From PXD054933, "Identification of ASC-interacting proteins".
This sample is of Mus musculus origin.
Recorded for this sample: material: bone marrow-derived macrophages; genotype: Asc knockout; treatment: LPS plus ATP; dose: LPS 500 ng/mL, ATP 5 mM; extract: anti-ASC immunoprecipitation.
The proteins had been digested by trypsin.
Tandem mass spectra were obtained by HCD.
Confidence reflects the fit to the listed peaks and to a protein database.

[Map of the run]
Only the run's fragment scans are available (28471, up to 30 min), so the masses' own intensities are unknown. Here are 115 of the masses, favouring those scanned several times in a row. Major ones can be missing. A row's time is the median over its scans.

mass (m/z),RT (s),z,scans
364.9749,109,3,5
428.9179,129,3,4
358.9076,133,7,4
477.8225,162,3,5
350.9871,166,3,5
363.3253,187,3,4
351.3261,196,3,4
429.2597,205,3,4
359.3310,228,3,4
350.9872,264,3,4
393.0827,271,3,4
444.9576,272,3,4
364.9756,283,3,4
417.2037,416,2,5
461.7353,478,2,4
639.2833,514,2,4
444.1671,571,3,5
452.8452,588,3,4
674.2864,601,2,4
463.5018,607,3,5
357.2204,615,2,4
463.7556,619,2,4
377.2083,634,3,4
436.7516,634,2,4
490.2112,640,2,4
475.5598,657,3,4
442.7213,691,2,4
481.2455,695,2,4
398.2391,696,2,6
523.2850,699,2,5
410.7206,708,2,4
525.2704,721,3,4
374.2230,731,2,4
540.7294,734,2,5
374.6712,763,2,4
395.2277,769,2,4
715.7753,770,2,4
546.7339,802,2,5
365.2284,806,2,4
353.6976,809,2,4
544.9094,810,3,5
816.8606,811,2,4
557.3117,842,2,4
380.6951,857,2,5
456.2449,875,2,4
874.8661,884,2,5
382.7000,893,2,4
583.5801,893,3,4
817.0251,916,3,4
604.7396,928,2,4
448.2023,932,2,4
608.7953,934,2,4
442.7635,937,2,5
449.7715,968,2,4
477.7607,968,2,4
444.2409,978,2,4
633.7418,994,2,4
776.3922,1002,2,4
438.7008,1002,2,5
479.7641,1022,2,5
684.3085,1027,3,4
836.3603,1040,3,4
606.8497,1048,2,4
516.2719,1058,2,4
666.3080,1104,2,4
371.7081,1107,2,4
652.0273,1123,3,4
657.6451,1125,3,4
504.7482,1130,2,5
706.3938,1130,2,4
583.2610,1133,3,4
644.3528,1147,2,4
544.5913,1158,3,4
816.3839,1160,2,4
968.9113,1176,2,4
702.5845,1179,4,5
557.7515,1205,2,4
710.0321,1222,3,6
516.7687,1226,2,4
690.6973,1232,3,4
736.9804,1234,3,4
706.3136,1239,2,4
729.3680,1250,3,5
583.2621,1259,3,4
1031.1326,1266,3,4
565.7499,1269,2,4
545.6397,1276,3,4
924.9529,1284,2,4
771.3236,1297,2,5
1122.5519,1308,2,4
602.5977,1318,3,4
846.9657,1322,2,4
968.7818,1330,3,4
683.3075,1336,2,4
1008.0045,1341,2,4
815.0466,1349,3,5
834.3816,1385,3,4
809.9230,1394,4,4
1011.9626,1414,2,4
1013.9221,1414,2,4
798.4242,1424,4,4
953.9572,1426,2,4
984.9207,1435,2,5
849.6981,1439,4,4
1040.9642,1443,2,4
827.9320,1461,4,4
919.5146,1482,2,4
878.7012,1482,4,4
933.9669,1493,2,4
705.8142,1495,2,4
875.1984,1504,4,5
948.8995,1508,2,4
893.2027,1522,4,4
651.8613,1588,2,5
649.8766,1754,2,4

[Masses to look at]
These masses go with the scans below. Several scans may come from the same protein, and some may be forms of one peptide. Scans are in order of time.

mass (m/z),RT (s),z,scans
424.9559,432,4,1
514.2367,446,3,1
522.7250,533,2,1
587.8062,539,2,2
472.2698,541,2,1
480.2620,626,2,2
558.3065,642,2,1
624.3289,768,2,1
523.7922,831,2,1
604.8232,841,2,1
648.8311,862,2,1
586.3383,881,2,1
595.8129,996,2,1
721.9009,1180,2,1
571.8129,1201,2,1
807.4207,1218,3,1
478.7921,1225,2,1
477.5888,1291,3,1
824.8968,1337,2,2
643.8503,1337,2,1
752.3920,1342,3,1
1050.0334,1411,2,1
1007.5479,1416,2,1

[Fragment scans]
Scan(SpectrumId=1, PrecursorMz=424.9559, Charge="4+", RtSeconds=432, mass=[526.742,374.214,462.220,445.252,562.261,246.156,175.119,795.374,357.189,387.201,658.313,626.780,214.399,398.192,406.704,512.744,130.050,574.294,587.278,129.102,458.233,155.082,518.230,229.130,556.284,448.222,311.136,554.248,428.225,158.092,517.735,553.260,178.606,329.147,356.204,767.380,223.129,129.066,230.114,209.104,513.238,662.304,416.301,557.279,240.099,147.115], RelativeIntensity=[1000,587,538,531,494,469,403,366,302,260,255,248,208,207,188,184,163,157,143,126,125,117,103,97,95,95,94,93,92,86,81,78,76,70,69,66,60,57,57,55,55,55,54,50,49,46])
Sequence: RTEAEAHQEAEAQAR
Certainty: 0.99
From: Coiled-coil domain-containing protein 88B (Ccdc88b, Q4QRL3)
Labelled peaks:
ion	m/z
y1-NH3	158.092
y1	175.119
internal AH	209.104
y4^2	223.129
y2-NH3	229.130
y2	246.156
internal QEA-H2O	311.136
internal QEA	329.147
y3-H2O	356.204
y3-NH3	357.189
y3	374.214
b3	387.201
b7^2	398.192
y4-NH3	428.225
y4	445.252
b4	458.233
b8^2	462.220
b9-H2O^2	517.735
b9-NH3^2	518.230
b9^2	526.742
b10-H2O^2	553.260
y5-H2O	556.284
b10^2	562.261
y5	574.294
b5	587.278
b11^2	626.780
b6	658.313
b12^2	662.304
a7	767.380
b7	795.374

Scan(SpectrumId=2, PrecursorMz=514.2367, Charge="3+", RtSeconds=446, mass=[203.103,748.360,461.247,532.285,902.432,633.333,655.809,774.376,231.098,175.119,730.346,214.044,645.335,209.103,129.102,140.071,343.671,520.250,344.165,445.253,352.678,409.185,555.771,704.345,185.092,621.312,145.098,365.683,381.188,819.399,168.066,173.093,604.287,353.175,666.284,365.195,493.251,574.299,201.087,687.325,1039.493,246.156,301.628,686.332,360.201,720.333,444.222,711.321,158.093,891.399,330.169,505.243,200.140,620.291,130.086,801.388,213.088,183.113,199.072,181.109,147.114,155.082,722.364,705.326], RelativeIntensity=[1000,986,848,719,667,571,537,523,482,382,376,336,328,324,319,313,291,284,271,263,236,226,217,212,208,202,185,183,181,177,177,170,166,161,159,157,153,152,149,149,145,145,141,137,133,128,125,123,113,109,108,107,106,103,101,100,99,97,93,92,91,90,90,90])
Relative to scan 1, the neutral mass is about 156.11 Da lighter. Recurring here: scan 1's y1, y2, y4 and y5. Shifted by that mass: scan 1's b3 to 231.098 (b2 here).
Sequence: TEAEAHQEAEAQAR
Certainty: 0.99
From: Coiled-coil domain-containing protein 88B (Ccdc88b, Q4QRL3)
Labelled peaks:
ion	m/z
y1-NH3	158.093
y1	175.119
a2	203.103
b2-H2O	213.088
b2	231.098
y2	246.156
internal AEAH	409.185
y4	445.253
y9^2	520.250
y10^2	555.771
y5	574.299
y11^2	620.291
y6	645.335
y12^2	655.809
y13-H2O^2	711.321
y13^2	720.333
y7	774.376
y8	902.432
y9	1039.493
Probable co-eluting peptide: QVHAGQTADTATNAR (3+), giving y3 360.201, b3 365.195, y4 461.247, b5 493.251, y5 532.285, b6 621.312, y6 633.333, b7 722.364, y7 748.360, y8 819.399

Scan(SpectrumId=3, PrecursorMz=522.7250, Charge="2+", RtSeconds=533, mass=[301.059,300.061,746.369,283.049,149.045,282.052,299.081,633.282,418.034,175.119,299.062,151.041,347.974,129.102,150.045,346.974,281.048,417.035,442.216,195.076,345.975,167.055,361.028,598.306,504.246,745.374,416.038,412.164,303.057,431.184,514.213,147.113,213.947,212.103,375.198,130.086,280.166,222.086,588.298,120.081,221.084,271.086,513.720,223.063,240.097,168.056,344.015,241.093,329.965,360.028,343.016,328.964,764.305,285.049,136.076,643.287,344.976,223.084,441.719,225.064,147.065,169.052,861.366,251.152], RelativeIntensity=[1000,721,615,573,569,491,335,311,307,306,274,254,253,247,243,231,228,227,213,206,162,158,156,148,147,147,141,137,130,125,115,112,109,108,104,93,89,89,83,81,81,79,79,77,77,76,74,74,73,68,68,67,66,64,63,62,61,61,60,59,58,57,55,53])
Sequence: C[+58.0055]HLEEAER
Certainty: 0.90
From: Coiled-coil domain-containing protein 88B (Ccdc88b, Q4QRL3)
Labelled peaks:
ion	m/z
y1	175.119
a2	271.086
b2	299.081
y3	375.198
b3	412.164
y7^2	442.216
y4	504.246
parent-H2O^2	513.720
parent-NH3^2	514.213
y5	633.282
y6	746.369

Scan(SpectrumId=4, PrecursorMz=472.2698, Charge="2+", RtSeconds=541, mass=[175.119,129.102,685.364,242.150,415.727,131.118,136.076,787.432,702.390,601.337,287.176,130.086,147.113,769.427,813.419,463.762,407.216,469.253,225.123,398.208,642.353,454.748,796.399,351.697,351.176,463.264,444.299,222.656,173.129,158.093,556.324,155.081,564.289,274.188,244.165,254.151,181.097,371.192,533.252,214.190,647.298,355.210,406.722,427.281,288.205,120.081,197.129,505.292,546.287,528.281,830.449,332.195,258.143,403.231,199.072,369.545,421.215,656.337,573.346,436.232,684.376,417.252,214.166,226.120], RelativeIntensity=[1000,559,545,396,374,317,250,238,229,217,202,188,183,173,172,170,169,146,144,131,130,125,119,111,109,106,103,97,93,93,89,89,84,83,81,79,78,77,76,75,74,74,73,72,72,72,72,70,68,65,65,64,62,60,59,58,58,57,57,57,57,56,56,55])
Sequence: LQEELRR
Certainty: 0.90
From: Coiled-coil domain-containing protein 88B (Ccdc88b, Q4QRL3) (or a close relative)
Labelled peaks:
ion	m/z
y1-NH3	158.093
y1	175.119
b2-NH3	225.123
b2	242.150
y4^2	287.176
y5^2	351.697
b3	371.192
y6-H2O^2	406.722
y6-NH3^2	407.216
y6^2	415.727
y3-NH3	427.281
y3	444.299
parent-H2O^2	463.264
parent-NH3^2	463.762
internal EELR	528.281
y4-NH3	556.324
y4	573.346
y5-H2O	684.376
y5-NH3	685.364
y5	702.390
b6	769.427
y6-NH3	813.419
y6	830.449

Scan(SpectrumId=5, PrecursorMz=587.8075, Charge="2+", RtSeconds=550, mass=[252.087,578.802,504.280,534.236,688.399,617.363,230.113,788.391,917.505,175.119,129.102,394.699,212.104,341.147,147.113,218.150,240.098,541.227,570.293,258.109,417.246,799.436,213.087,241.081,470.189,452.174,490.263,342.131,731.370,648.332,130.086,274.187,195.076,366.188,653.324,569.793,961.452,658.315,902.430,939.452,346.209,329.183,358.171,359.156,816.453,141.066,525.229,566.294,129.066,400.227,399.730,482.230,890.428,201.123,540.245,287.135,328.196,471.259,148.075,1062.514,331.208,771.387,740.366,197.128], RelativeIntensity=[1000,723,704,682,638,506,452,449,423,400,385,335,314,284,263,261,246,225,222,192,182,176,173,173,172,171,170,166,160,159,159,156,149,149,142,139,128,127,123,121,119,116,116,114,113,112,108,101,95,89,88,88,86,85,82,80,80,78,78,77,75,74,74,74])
Sequence: QETQALSAQAK
Certainty: 0.99
From: Coiled-coil domain-containing protein 88B (Ccdc88b, Q4QRL3)
Labelled peaks:
ion	m/z
y1-H2O	129.102
y1-NH3	130.086
y1	147.113
y2-NH3	201.123
y2	218.150
a2	230.113
b2-H2O	240.098
b2-NH3	241.081
b2	258.109
internal SAQ	287.135
y3-H2O	328.196
y3-NH3	329.183
b3-H2O	341.147
b3-NH3	342.131
y3	346.209
internal SAQA	358.171
b3	359.156
y8-H2O^2	399.730
y4	417.246
b4-NH3	470.189
y5	504.280
b5-H2O	540.245
b5-NH3	541.227
parent-H2O^2	578.802
y6	617.363
b6-H2O	653.324
y7	688.399
y8-NH3	799.436
y8	816.453
y9	917.505
b9-H2O	939.452

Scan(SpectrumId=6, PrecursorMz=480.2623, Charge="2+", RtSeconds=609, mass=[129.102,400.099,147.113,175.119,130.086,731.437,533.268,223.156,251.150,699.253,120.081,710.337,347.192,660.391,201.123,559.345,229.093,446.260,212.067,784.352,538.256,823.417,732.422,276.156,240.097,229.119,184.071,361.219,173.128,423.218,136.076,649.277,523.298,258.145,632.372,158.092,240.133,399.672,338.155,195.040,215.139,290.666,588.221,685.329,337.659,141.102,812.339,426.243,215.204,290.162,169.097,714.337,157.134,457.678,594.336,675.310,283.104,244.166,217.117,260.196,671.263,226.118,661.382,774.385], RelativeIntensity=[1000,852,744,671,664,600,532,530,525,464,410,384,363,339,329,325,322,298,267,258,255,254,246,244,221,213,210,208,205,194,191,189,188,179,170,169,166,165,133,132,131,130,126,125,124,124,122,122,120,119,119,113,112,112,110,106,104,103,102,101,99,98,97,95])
Sequence: NNATLVAEK
Certainty: 0.99
From: Coiled-coil domain-containing protein 88B (Ccdc88b, Q4QRL3)
Labelled peaks:
ion	m/z
y1-H2O	129.102
y1-NH3	130.086
y1	147.113
b2-NH3	212.067
b2	229.093
y2-H2O	258.145
y2	276.156
b3-NH3	283.104
y3	347.192
y4	446.260
y5	559.345
y6	660.391
y7	731.437

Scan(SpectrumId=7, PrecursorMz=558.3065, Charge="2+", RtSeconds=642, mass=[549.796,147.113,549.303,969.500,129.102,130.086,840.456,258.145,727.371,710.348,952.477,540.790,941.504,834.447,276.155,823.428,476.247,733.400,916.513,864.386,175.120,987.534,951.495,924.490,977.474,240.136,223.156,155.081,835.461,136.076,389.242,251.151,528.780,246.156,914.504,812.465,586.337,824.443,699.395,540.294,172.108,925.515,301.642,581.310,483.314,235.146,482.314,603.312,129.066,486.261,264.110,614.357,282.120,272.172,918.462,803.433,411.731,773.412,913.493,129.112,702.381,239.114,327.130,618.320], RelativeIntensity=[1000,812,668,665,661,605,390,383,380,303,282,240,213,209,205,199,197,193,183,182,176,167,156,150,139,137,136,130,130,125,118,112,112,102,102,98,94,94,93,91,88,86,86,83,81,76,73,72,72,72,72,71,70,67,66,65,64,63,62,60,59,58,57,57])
Sequence: QALREELEK
Certainty: 0.99
From: Coiled-coil domain-containing protein 88B (Ccdc88b, Q4QRL3)
Labelled peaks:
ion	m/z
y1-H2O	129.102
imm(R)	129.112
y1-NH3	130.086
y1	147.113
a2	172.108
b4^2	235.146
y2-H2O	258.145
y2	276.155
y3	389.242
b7-H2O^2	411.731
b8-H2O^2	476.247
parent-H2O^2	549.303
parent-NH3^2	549.796
b5-NH3	581.310
b6-NH3	710.348
b6	727.371
y6	803.433
a7	812.465
b7-NH3	823.428
b7	840.456
y7	916.513
a8	941.504
b8-H2O	951.495
b8-NH3	952.477
b8	969.500
y8	987.534

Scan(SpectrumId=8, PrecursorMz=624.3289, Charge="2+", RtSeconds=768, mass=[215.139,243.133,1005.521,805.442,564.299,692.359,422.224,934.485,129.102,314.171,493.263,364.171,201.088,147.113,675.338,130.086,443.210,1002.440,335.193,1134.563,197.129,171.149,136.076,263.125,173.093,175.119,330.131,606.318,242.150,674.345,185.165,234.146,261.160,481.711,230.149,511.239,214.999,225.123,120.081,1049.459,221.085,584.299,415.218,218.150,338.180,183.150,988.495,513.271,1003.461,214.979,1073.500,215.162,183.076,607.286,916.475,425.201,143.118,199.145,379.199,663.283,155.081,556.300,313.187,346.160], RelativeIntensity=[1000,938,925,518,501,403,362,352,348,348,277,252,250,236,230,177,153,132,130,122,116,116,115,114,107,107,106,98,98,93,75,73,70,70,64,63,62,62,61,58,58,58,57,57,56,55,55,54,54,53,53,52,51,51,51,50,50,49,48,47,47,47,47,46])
Sequence: LEAELQAASTSK
Certainty: 0.99
From: Coiled-coil domain-containing protein 88B (Ccdc88b, Q4QRL3)
Labelled peaks:
ion	m/z
y1-H2O	129.102
y1-NH3	130.086
y1	147.113
internal EA-CO	173.093
internal EA-H2O	183.076
internal EA	201.088
a2	215.139
b2-H2O	225.123
y2	234.146
internal LQ	242.150
b2	243.133
internal LQA	313.187
b3	314.171
internal EAE	330.131
y3	335.193
a4	415.218
y4	422.224
b4-H2O	425.201
b4	443.210
y5	493.263
b5	556.300
y6	564.299
y7-H2O	674.345
y7	692.359
y8	805.442
y9-H2O	916.475
y9	934.485
y10-NH3	988.495
y10	1005.521
y11	1134.563

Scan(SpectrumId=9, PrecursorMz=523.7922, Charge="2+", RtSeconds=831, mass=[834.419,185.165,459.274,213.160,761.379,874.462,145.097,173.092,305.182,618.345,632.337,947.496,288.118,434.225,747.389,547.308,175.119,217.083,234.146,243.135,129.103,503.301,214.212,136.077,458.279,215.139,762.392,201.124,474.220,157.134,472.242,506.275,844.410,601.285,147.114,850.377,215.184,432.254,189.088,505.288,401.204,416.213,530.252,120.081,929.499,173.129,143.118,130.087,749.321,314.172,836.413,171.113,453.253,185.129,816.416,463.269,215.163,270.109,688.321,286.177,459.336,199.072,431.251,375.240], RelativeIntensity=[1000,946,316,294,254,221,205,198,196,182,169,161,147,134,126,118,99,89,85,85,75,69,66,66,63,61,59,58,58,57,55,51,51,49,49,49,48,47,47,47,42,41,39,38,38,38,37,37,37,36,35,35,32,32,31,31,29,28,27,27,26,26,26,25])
Sequence: VLSEALEASK
Certainty: 0.99
From: Coiled-coil domain-containing protein 88B (Ccdc88b, Q4QRL3)
Labelled peaks:
ion	m/z
y1-H2O	129.103
y1-NH3	130.087
y1	147.114
internal AL-CO	157.134
internal LS-CO	173.129
internal AL	185.129
a2	185.165
internal SE-CO	189.088
internal SE-H2O	199.072
internal LS	201.124
b2	213.160
internal LE-CO	215.139
internal SE	217.083
y2	234.146
internal LE	243.135
internal SEA-H2O	270.109
internal SEA	288.118
y3	305.182
internal EAL	314.172
internal LSEA	401.204
y4-H2O	416.213
y4	434.225
y5	547.308
y6	618.345
y7	747.389
y8-H2O	816.416
y8	834.419
y9-H2O	929.499
y9	947.496

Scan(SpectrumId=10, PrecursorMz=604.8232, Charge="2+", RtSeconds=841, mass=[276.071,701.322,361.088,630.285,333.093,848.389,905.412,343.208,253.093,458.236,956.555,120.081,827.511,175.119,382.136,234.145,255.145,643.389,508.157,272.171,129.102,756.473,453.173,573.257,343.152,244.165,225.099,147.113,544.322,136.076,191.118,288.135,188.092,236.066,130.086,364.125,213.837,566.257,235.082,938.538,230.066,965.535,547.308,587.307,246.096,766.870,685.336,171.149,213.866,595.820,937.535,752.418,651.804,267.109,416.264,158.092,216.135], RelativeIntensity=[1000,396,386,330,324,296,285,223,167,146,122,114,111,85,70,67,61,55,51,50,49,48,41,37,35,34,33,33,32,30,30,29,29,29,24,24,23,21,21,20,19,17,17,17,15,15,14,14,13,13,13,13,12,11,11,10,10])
Sequence: DHEALVQLQR
Certainty: 0.99
From: Coiled-coil domain-containing protein 88B (Ccdc88b, Q4QRL3)
Labelled peaks:
ion	m/z
y1-NH3	158.092
y1	175.119
a2	225.099
b2-H2O	235.082
b2	253.093
b3-H2O	364.125
b3	382.136
y3	416.264
b4	453.173
y4	544.322
y9^2	547.308
b5	566.257
parent-H2O^2	595.820
y5	643.389
y6	756.473
y7	827.511
y8-H2O	938.538
y8	956.555

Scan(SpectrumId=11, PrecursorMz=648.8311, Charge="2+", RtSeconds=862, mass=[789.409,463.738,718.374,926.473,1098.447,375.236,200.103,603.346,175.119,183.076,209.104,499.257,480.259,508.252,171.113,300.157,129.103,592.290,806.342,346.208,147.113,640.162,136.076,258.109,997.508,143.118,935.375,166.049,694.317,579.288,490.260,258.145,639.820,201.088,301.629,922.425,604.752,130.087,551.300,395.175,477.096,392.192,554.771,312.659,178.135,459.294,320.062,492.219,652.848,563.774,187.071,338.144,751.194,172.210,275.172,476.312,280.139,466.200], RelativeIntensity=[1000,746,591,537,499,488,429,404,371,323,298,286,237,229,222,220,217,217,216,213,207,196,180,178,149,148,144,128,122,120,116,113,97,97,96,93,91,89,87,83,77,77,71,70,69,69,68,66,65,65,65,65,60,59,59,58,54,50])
Sequence: LGEAHADLDSLR
Certainty: 0.99
From: Coiled-coil domain-containing protein 88B (Ccdc88b, Q4QRL3)
Labelled peaks:
ion	m/z
a2	143.118
b2	171.113
y1	175.119
internal EA-H2O	183.076
internal GE	187.071
internal EA	201.088
internal AH	209.104
internal GEA	258.109
internal AHA	280.139
b3	300.157
internal EAH	338.144
y3	375.236
y8^2	463.738
a5	480.259
y4	490.260
y9^2	499.257
b5	508.252
y10-H2O^2	554.771
y10^2	563.774
b6	579.288
y11^2	592.290
y5	603.346
parent-H2O^2	639.820
b7	694.317
y6	718.374
y7	789.409
b9	922.425
y8	926.473
y9	997.508

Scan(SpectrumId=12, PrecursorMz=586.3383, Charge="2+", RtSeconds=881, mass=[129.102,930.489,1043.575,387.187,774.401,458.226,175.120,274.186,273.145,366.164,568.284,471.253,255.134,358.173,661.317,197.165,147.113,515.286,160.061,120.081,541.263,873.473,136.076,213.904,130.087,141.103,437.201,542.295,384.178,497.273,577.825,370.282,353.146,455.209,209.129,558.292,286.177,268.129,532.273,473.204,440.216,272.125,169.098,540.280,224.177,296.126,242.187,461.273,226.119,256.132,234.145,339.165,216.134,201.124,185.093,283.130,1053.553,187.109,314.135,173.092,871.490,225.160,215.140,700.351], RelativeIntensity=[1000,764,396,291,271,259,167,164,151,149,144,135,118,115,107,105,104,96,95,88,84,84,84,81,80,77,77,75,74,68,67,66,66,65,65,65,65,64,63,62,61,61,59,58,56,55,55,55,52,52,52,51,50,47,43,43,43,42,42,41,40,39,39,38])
Sequence: KLGVLEEEVR
Certainty: 0.99
From: Coiled-coil domain-containing protein 88B (Ccdc88b, Q4QRL3)
Labelled peaks:
ion	m/z
y1	175.120
b2-H2O	224.177
b2-NH3	225.160
b2	242.187
y2	274.186
y4	532.273
parent-NH3^2	577.825
y5	661.317
y6	774.401
y7	873.473
y8	930.489
y9	1043.575

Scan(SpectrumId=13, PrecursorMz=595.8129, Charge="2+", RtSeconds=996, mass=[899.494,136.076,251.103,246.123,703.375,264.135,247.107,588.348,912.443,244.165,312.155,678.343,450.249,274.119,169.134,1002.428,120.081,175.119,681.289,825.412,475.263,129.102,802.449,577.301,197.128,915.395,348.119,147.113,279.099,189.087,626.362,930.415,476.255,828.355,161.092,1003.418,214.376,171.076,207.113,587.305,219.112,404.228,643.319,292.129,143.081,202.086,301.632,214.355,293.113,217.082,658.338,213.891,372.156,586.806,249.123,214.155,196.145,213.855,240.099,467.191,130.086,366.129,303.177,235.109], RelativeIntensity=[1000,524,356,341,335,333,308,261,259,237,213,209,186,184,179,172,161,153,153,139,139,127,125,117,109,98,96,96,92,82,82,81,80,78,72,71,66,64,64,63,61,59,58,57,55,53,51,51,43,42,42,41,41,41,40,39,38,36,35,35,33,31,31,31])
Sequence: QYPVDLATGAR
Certainty: 0.99
From: Coiled-coil domain-containing protein 88B (Ccdc88b, Q4QRL3)
Labelled peaks:
ion	m/z
imm(Y)	136.076
internal PV-CO	169.134
y1	175.119
internal PV	197.128
a2	264.135
b2-H2O	274.119
b2	292.129
y3	303.177
internal PVD	312.155
b3-NH3	372.156
y4	404.228
y9^2	450.249
y5	475.263
parent-H2O^2	586.806
parent-NH3^2	587.305
y6	588.348
y7	703.375
y8	802.449
y9	899.494

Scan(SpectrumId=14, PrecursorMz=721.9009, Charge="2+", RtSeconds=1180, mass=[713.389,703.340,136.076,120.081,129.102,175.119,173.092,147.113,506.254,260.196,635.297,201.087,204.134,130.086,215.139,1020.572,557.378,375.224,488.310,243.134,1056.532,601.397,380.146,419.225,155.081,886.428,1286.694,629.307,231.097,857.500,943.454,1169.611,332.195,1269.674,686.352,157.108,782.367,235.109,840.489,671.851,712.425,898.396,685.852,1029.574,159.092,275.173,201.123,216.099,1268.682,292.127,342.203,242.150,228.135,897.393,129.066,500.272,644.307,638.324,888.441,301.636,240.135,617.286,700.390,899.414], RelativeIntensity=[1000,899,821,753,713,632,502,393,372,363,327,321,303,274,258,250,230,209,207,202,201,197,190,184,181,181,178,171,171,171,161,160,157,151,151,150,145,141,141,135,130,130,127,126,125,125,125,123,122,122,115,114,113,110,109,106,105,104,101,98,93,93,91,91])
Sequence: RQETELEGLLVR
Certainty: 0.99
From: Coiled-coil domain-containing protein 88B (Ccdc88b, Q4QRL3)
Labelled peaks:
ion	m/z
y1-H2O	157.108
y1	175.119
y5	557.378
b5	644.307
parent-NH3^2	713.389
b7	886.428
b8	943.454
b9	1056.532
b10	1169.611
b11	1268.682
y11-NH3	1269.674
y11	1286.694
Probable co-eluting peptide: LEKEIETYHNLLEGGQEDFESSGAGK (4+), giving y1 147.113, y2 204.134, b2 243.134, y3 275.173, y4 332.195, y5 419.225, b4 500.272, y6 506.254, y7 635.297, y8 782.367, y9 897.393

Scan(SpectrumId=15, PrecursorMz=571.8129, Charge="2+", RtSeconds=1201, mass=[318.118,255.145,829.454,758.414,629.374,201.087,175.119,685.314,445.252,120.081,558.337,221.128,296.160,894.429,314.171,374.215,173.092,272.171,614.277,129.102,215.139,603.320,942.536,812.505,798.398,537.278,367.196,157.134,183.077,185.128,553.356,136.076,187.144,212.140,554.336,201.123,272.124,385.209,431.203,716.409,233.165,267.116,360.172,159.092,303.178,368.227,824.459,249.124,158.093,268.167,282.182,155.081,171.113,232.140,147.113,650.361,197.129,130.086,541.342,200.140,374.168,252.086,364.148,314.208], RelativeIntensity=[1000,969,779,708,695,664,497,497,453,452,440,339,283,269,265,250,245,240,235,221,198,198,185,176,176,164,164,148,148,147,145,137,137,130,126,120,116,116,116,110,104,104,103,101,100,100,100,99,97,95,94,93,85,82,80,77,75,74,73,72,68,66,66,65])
Sequence: EALAEALAAAGR
Certainty: 0.99
From: Coiled-coil domain-containing protein 88B (Ccdc88b, Q4QRL3)
Labelled peaks:
ion	m/z
internal AL-CO	157.134
y1-NH3	158.093
a2	173.092
y1	175.119
b2-H2O	183.077
internal AL	185.128
b2	201.087
y2	232.140
internal AEA	272.124
b3-H2O	296.160
y3	303.178
b3	314.171
b4-H2O	367.196
y4	374.215
b4	385.209
y5	445.252
y6	558.337
y7	629.374
y8	758.414
y9	829.454
y10	942.536

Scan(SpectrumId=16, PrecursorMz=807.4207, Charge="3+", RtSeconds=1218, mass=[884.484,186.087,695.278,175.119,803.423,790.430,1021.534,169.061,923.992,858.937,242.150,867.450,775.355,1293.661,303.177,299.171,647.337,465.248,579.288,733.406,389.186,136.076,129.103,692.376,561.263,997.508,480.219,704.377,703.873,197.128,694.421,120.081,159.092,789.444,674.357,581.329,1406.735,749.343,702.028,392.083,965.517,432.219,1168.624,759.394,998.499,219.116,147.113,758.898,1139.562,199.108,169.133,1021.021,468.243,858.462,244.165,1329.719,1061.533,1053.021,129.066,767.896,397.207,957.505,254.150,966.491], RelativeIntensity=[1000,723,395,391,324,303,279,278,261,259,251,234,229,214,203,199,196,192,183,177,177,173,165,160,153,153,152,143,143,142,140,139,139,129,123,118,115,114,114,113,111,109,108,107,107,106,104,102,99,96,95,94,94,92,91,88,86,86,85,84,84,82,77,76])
Sequence: GQLQM[Oxidation]LQAQLGSQHPLLEEQR
Certainty: 0.99
From: Coiled-coil domain-containing protein 88B (Ccdc88b, Q4QRL3)
Labelled peaks:
ion	m/z
b2-NH3	169.061
y1	175.119
b2	186.087
internal QL	242.150
b3	299.171
y2	303.177
internal LQM[Oxidation]	389.186
y3	432.219
y4	561.263
y11^2	647.337
y12^2	703.873
y12^2 13C	704.377
y13-H2O^2	758.898
y13-NH3^2	759.394
y13^2	767.896
y14^2	803.423
y15-NH3^2	858.937
y15^2	867.450
y7	884.484
y16^2	923.992
y17^2	997.508
y8	1021.534
y18-NH3^2	1053.021
y18^2	1061.533
y11	1293.661
y12	1406.735

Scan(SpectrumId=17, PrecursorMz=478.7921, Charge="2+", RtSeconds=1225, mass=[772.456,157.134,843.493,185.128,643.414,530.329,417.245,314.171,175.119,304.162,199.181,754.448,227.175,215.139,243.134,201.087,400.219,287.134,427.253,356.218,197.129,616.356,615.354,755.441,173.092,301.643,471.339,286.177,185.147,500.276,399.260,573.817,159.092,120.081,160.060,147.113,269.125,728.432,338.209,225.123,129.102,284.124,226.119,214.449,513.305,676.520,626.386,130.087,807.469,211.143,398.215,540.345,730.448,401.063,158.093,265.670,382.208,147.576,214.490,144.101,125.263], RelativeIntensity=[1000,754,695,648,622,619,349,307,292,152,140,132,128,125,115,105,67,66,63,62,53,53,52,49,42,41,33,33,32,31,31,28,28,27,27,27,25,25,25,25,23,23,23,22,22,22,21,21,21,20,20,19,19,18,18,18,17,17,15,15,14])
Sequence: LAELLLER
Certainty: 0.99
From: Coiled-coil domain-containing protein 88B (Ccdc88b, Q4QRL3)
Labelled peaks:
ion	m/z
a2	157.134
y1-NH3	158.093
internal AE-CO	173.092
y1	175.119
b2	185.128
internal LL-CO	199.181
internal AE	201.087
internal EL-CO	215.139
internal EL-H2O	225.123
internal LL	227.175
internal EL	243.134
y4^2	265.670
a3	286.177
y2-NH3	287.134
y2	304.162
b3	314.171
internal ELL-H2O	338.209
internal ELL	356.218
a4	399.260
y3-NH3	400.219
y3	417.245
b4	427.253
y4-NH3	513.305
y4	530.329
b5	540.345
y5-NH3	626.386
y5	643.414
y6-H2O	754.448
y6	772.456
y7	843.493

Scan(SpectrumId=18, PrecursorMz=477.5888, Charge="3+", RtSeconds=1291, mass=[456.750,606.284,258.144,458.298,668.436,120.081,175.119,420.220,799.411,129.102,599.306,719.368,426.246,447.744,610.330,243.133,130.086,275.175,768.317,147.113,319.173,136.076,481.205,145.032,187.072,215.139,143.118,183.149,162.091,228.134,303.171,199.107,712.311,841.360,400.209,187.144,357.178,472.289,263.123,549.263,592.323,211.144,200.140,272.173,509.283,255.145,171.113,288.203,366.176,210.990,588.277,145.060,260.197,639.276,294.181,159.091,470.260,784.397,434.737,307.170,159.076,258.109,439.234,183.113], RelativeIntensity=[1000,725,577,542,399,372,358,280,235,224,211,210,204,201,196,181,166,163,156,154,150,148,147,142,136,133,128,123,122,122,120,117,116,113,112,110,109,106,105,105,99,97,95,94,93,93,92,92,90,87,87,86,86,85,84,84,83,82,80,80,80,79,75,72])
Sequence: IEVQELLGETGSR
Certainty: 0.99
From: Coiled-coil domain-containing protein 88B (Ccdc88b, Q4QRL3)
Labelled peaks:
ion	m/z
y1	175.119
a2	215.139
b2	243.133
y3	319.173
internal EVQ	357.178
y4	420.220
b4	470.260
y5	549.263
y6-H2O	588.277
b5	599.306
y6	606.284
y7	719.368

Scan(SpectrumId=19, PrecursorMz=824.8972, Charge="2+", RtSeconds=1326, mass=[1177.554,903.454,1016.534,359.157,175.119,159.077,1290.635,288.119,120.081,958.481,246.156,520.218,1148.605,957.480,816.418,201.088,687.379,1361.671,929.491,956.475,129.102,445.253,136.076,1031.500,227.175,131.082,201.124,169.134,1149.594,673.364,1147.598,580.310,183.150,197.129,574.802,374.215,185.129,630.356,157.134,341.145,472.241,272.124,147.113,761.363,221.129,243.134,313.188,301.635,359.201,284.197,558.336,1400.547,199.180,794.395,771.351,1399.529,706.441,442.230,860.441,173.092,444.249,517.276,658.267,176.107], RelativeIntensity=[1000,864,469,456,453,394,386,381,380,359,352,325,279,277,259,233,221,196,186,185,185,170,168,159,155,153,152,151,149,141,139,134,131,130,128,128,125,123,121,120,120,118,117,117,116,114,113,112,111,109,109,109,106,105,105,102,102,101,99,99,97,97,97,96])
Sequence: SAEALC[+58.0055]LSEELAQAR
Certainty: 0.90
From: Coiled-coil domain-containing protein 88B (Ccdc88b, Q4QRL3)
Labelled peaks:
ion	m/z
a2	131.082
internal AL-CO	157.134
b2	159.077
internal AE-CO	173.092
y1	175.119
internal AL	185.129
internal AE	201.088
internal LS	201.124
internal EL	243.134
y2	246.156
internal AEA	272.124
b3	288.119
internal LAQ	313.188
b4-H2O	341.145
b4	359.157
y3	374.215
internal ELAQ	442.230
a5	444.249
y4	445.253
b5	472.241
y5	558.336
y6	687.379
y7	816.418
y8	903.454
y9	1016.534
y10	1177.554
y11	1290.635
y12	1361.671

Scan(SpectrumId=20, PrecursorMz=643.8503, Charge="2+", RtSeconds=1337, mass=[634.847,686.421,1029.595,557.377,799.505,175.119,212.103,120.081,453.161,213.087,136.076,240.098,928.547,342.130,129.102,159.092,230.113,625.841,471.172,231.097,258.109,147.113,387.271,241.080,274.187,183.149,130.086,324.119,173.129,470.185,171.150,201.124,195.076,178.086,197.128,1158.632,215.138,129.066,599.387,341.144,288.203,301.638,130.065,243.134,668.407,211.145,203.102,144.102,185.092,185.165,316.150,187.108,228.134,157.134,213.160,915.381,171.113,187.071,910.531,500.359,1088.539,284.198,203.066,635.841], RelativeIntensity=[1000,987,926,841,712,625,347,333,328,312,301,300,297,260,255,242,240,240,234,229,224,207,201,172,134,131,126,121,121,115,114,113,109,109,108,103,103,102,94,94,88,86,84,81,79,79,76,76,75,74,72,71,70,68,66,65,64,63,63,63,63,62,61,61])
Sequence: QETELEGLLVR
Certainty: 0.99
From: Coiled-coil domain-containing protein 88B (Ccdc88b, Q4QRL3)
Labelled peaks:
ion	m/z
internal GL	171.113
y1	175.119
internal LV-CO	185.165
internal EG	187.071
internal ET-CO	203.102
internal ET-H2O	213.087
internal LV	213.160
internal EL-CO	215.138
a2	230.113
internal ET	231.097
b2-H2O	240.098
b2-NH3	241.080
internal EL	243.134
b2	258.109
y2	274.187
internal GLL	284.198
b3-H2O	341.144
b3-NH3	342.130
y3	387.271
b4-H2O	470.185
b4-NH3	471.172
y4	500.359
y5	557.377
parent-H2O^2	634.847
y6-H2O	668.407
y6	686.421
y7	799.505
y8-H2O	910.531
y8	928.547
y9	1029.595
y10	1158.632

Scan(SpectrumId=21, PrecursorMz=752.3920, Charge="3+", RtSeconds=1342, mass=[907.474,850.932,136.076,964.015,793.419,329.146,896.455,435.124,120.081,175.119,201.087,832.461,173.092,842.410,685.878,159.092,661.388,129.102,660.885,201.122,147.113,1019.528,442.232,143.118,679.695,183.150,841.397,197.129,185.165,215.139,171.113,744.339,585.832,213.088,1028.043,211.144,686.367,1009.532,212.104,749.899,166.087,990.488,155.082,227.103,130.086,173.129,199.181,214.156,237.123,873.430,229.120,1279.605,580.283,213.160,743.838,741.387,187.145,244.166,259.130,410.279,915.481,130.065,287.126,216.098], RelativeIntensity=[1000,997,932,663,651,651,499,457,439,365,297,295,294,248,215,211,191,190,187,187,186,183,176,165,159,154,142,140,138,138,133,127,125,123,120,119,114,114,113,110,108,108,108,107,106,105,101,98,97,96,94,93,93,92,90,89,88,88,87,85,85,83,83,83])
Sequence: AEQLLDSQAEVQGLEAEIRR
Certainty: 0.90
From: Coiled-coil domain-containing protein 88B (Ccdc88b, Q4QRL3)
Labelled peaks:
ion	m/z
internal GL-CO	143.118
internal GL	171.113
a2	173.092
y1	175.119
b2	201.087
internal LD-CO	201.122
internal SQ	216.098
internal LD	229.120
b3	329.146
b4	442.232
y10^2	585.832
y12^2	685.878
y13-NH3^2	741.387
y13^2	749.899
y14^2	793.419
y15-NH3^2	842.410
y15^2	850.932
y16^2	907.474
y17^2	964.015
y18-NH3^2	1019.528
y18^2	1028.043

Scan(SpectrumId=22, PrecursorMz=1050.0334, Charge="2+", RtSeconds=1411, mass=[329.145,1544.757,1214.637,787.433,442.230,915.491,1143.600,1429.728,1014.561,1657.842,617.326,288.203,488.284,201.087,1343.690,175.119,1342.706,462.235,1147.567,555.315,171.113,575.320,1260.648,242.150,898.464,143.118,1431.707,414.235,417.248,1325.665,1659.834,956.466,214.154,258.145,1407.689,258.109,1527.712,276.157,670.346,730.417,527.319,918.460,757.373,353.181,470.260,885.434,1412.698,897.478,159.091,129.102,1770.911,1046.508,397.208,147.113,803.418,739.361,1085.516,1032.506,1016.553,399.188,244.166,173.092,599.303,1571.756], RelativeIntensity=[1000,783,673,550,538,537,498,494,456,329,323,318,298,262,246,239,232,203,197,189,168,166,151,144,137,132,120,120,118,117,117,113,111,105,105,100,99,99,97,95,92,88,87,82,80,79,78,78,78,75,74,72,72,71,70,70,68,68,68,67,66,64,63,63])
Relative to scan 21, the neutral mass is about 156.10 Da lighter. Shared peaks include scan 21's b2, b3, b4 and y1.
Sequence: AEQLLDSQAEVQGLEAEIR
Certainty: 0.99
From: Coiled-coil domain-containing protein 88B (Ccdc88b, Q4QRL3)
Labelled peaks:
ion	m/z
internal GL-CO	143.118
internal GL	171.113
a2	173.092
y1	175.119
b2	201.087
internal QL-CO	214.154
internal QL	242.150
internal EQ	258.109
y2	288.203
b3	329.145
a4	414.235
y3	417.248
b4	442.230
internal QLLD	470.260
y4	488.284
a5	527.319
b5	555.315
y5	617.326
b6	670.346
y6	730.417
b7-H2O	739.361
b7	757.373
y7	787.433
b8	885.434
y8-H2O	897.478
y8-NH3	898.464
y8	915.491
b9	956.466
y9	1014.561
b10	1085.516
y10	1143.600
y11	1214.637
y12-NH3	1325.665
y12	1342.706
y13-NH3	1412.698
y13	1429.728
y14	1544.757
y15	1657.842
y16	1770.911

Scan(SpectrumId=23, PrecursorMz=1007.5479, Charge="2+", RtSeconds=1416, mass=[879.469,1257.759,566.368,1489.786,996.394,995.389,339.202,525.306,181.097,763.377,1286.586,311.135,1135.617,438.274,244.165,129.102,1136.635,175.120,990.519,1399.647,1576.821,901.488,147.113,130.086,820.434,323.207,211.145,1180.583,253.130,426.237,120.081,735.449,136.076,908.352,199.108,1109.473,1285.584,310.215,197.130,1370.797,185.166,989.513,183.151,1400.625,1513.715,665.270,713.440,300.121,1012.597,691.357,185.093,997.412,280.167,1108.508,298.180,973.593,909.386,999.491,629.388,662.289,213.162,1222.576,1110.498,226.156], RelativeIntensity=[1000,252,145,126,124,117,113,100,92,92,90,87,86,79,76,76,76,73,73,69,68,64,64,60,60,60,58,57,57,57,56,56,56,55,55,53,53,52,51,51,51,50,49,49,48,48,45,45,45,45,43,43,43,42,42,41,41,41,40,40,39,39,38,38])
Sequence: VPLQSPIVWDPPQGPEVR
Certainty: 0.90
From: Coiled-coil domain-containing protein 88B (Ccdc88b, Q4QRL3)
Labelled peaks:
ion	m/z
y1	175.120
b2	197.130
internal SPI-H2O	280.167
internal SPI	298.180
b3	310.215
internal PLQ	339.202
internal PLQS	426.237
b4	438.274
b5	525.306
b7	735.449
y8	879.469
b10	1135.617
y10	1180.583
y13	1489.786
y14	1576.821

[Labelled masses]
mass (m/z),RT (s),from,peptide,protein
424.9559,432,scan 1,RTEAEAHQEAEAQAR,Ccdc88b
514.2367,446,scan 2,TEAEAHQEAEAQAR,Ccdc88b
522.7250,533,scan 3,C[+58.0055]HLEEAER,Ccdc88b
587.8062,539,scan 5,QETQALSAQAK,Ccdc88b
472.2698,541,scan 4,LQEELRR,Ccdc88b (or a close relative)
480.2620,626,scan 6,NNATLVAEK,Ccdc88b
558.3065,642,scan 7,QALREELEK,Ccdc88b
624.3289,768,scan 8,LEAELQAASTSK,Ccdc88b
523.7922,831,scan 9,VLSEALEASK,Ccdc88b
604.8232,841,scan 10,DHEALVQLQR,Ccdc88b
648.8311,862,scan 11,LGEAHADLDSLR,Ccdc88b
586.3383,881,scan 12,KLGVLEEEVR,Ccdc88b
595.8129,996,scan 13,QYPVDLATGAR,Ccdc88b
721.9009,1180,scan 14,RQETELEGLLVR,Ccdc88b
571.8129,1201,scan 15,EALAEALAAAGR,Ccdc88b
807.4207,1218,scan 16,GQLQM[Oxidation]LQAQLGSQHPLLEEQR,Ccdc88b
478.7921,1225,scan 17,LAELLLER,Ccdc88b
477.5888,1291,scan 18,IEVQELLGETGSR,Ccdc88b
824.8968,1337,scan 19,SAEALC[+58.0055]LSEELAQAR,Ccdc88b
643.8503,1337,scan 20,QETELEGLLVR,Ccdc88b
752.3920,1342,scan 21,AEQLLDSQAEVQGLEAEIRR,Ccdc88b
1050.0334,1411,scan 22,AEQLLDSQAEVQGLEAEIR,Ccdc88b
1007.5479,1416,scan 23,VPLQSPIVWDPPQGPEVR,Ccdc88b

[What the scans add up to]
- Scans 1, 2, 3, 4, 5, 6, 7, 8, 9, 10, 11, 12, 13, 14, 15, 16, 17, 18, 19, 20, 21, 22 and 23: 23 peptides of Coiled-coil domain-containing protein 88B (Ccdc88b, Q4QRL3). These scans cover residues 231-238, 283-302, 305-315, 337-343, 363-372, 403-414, 478-498, 601-631, 764-793, 817-828, 860-867, 873-881, 928-939, 962-972, 991-999, 1054-1063 and 1082-1103 of its 1481 residues. 1 of the peptides could also come from a close relative.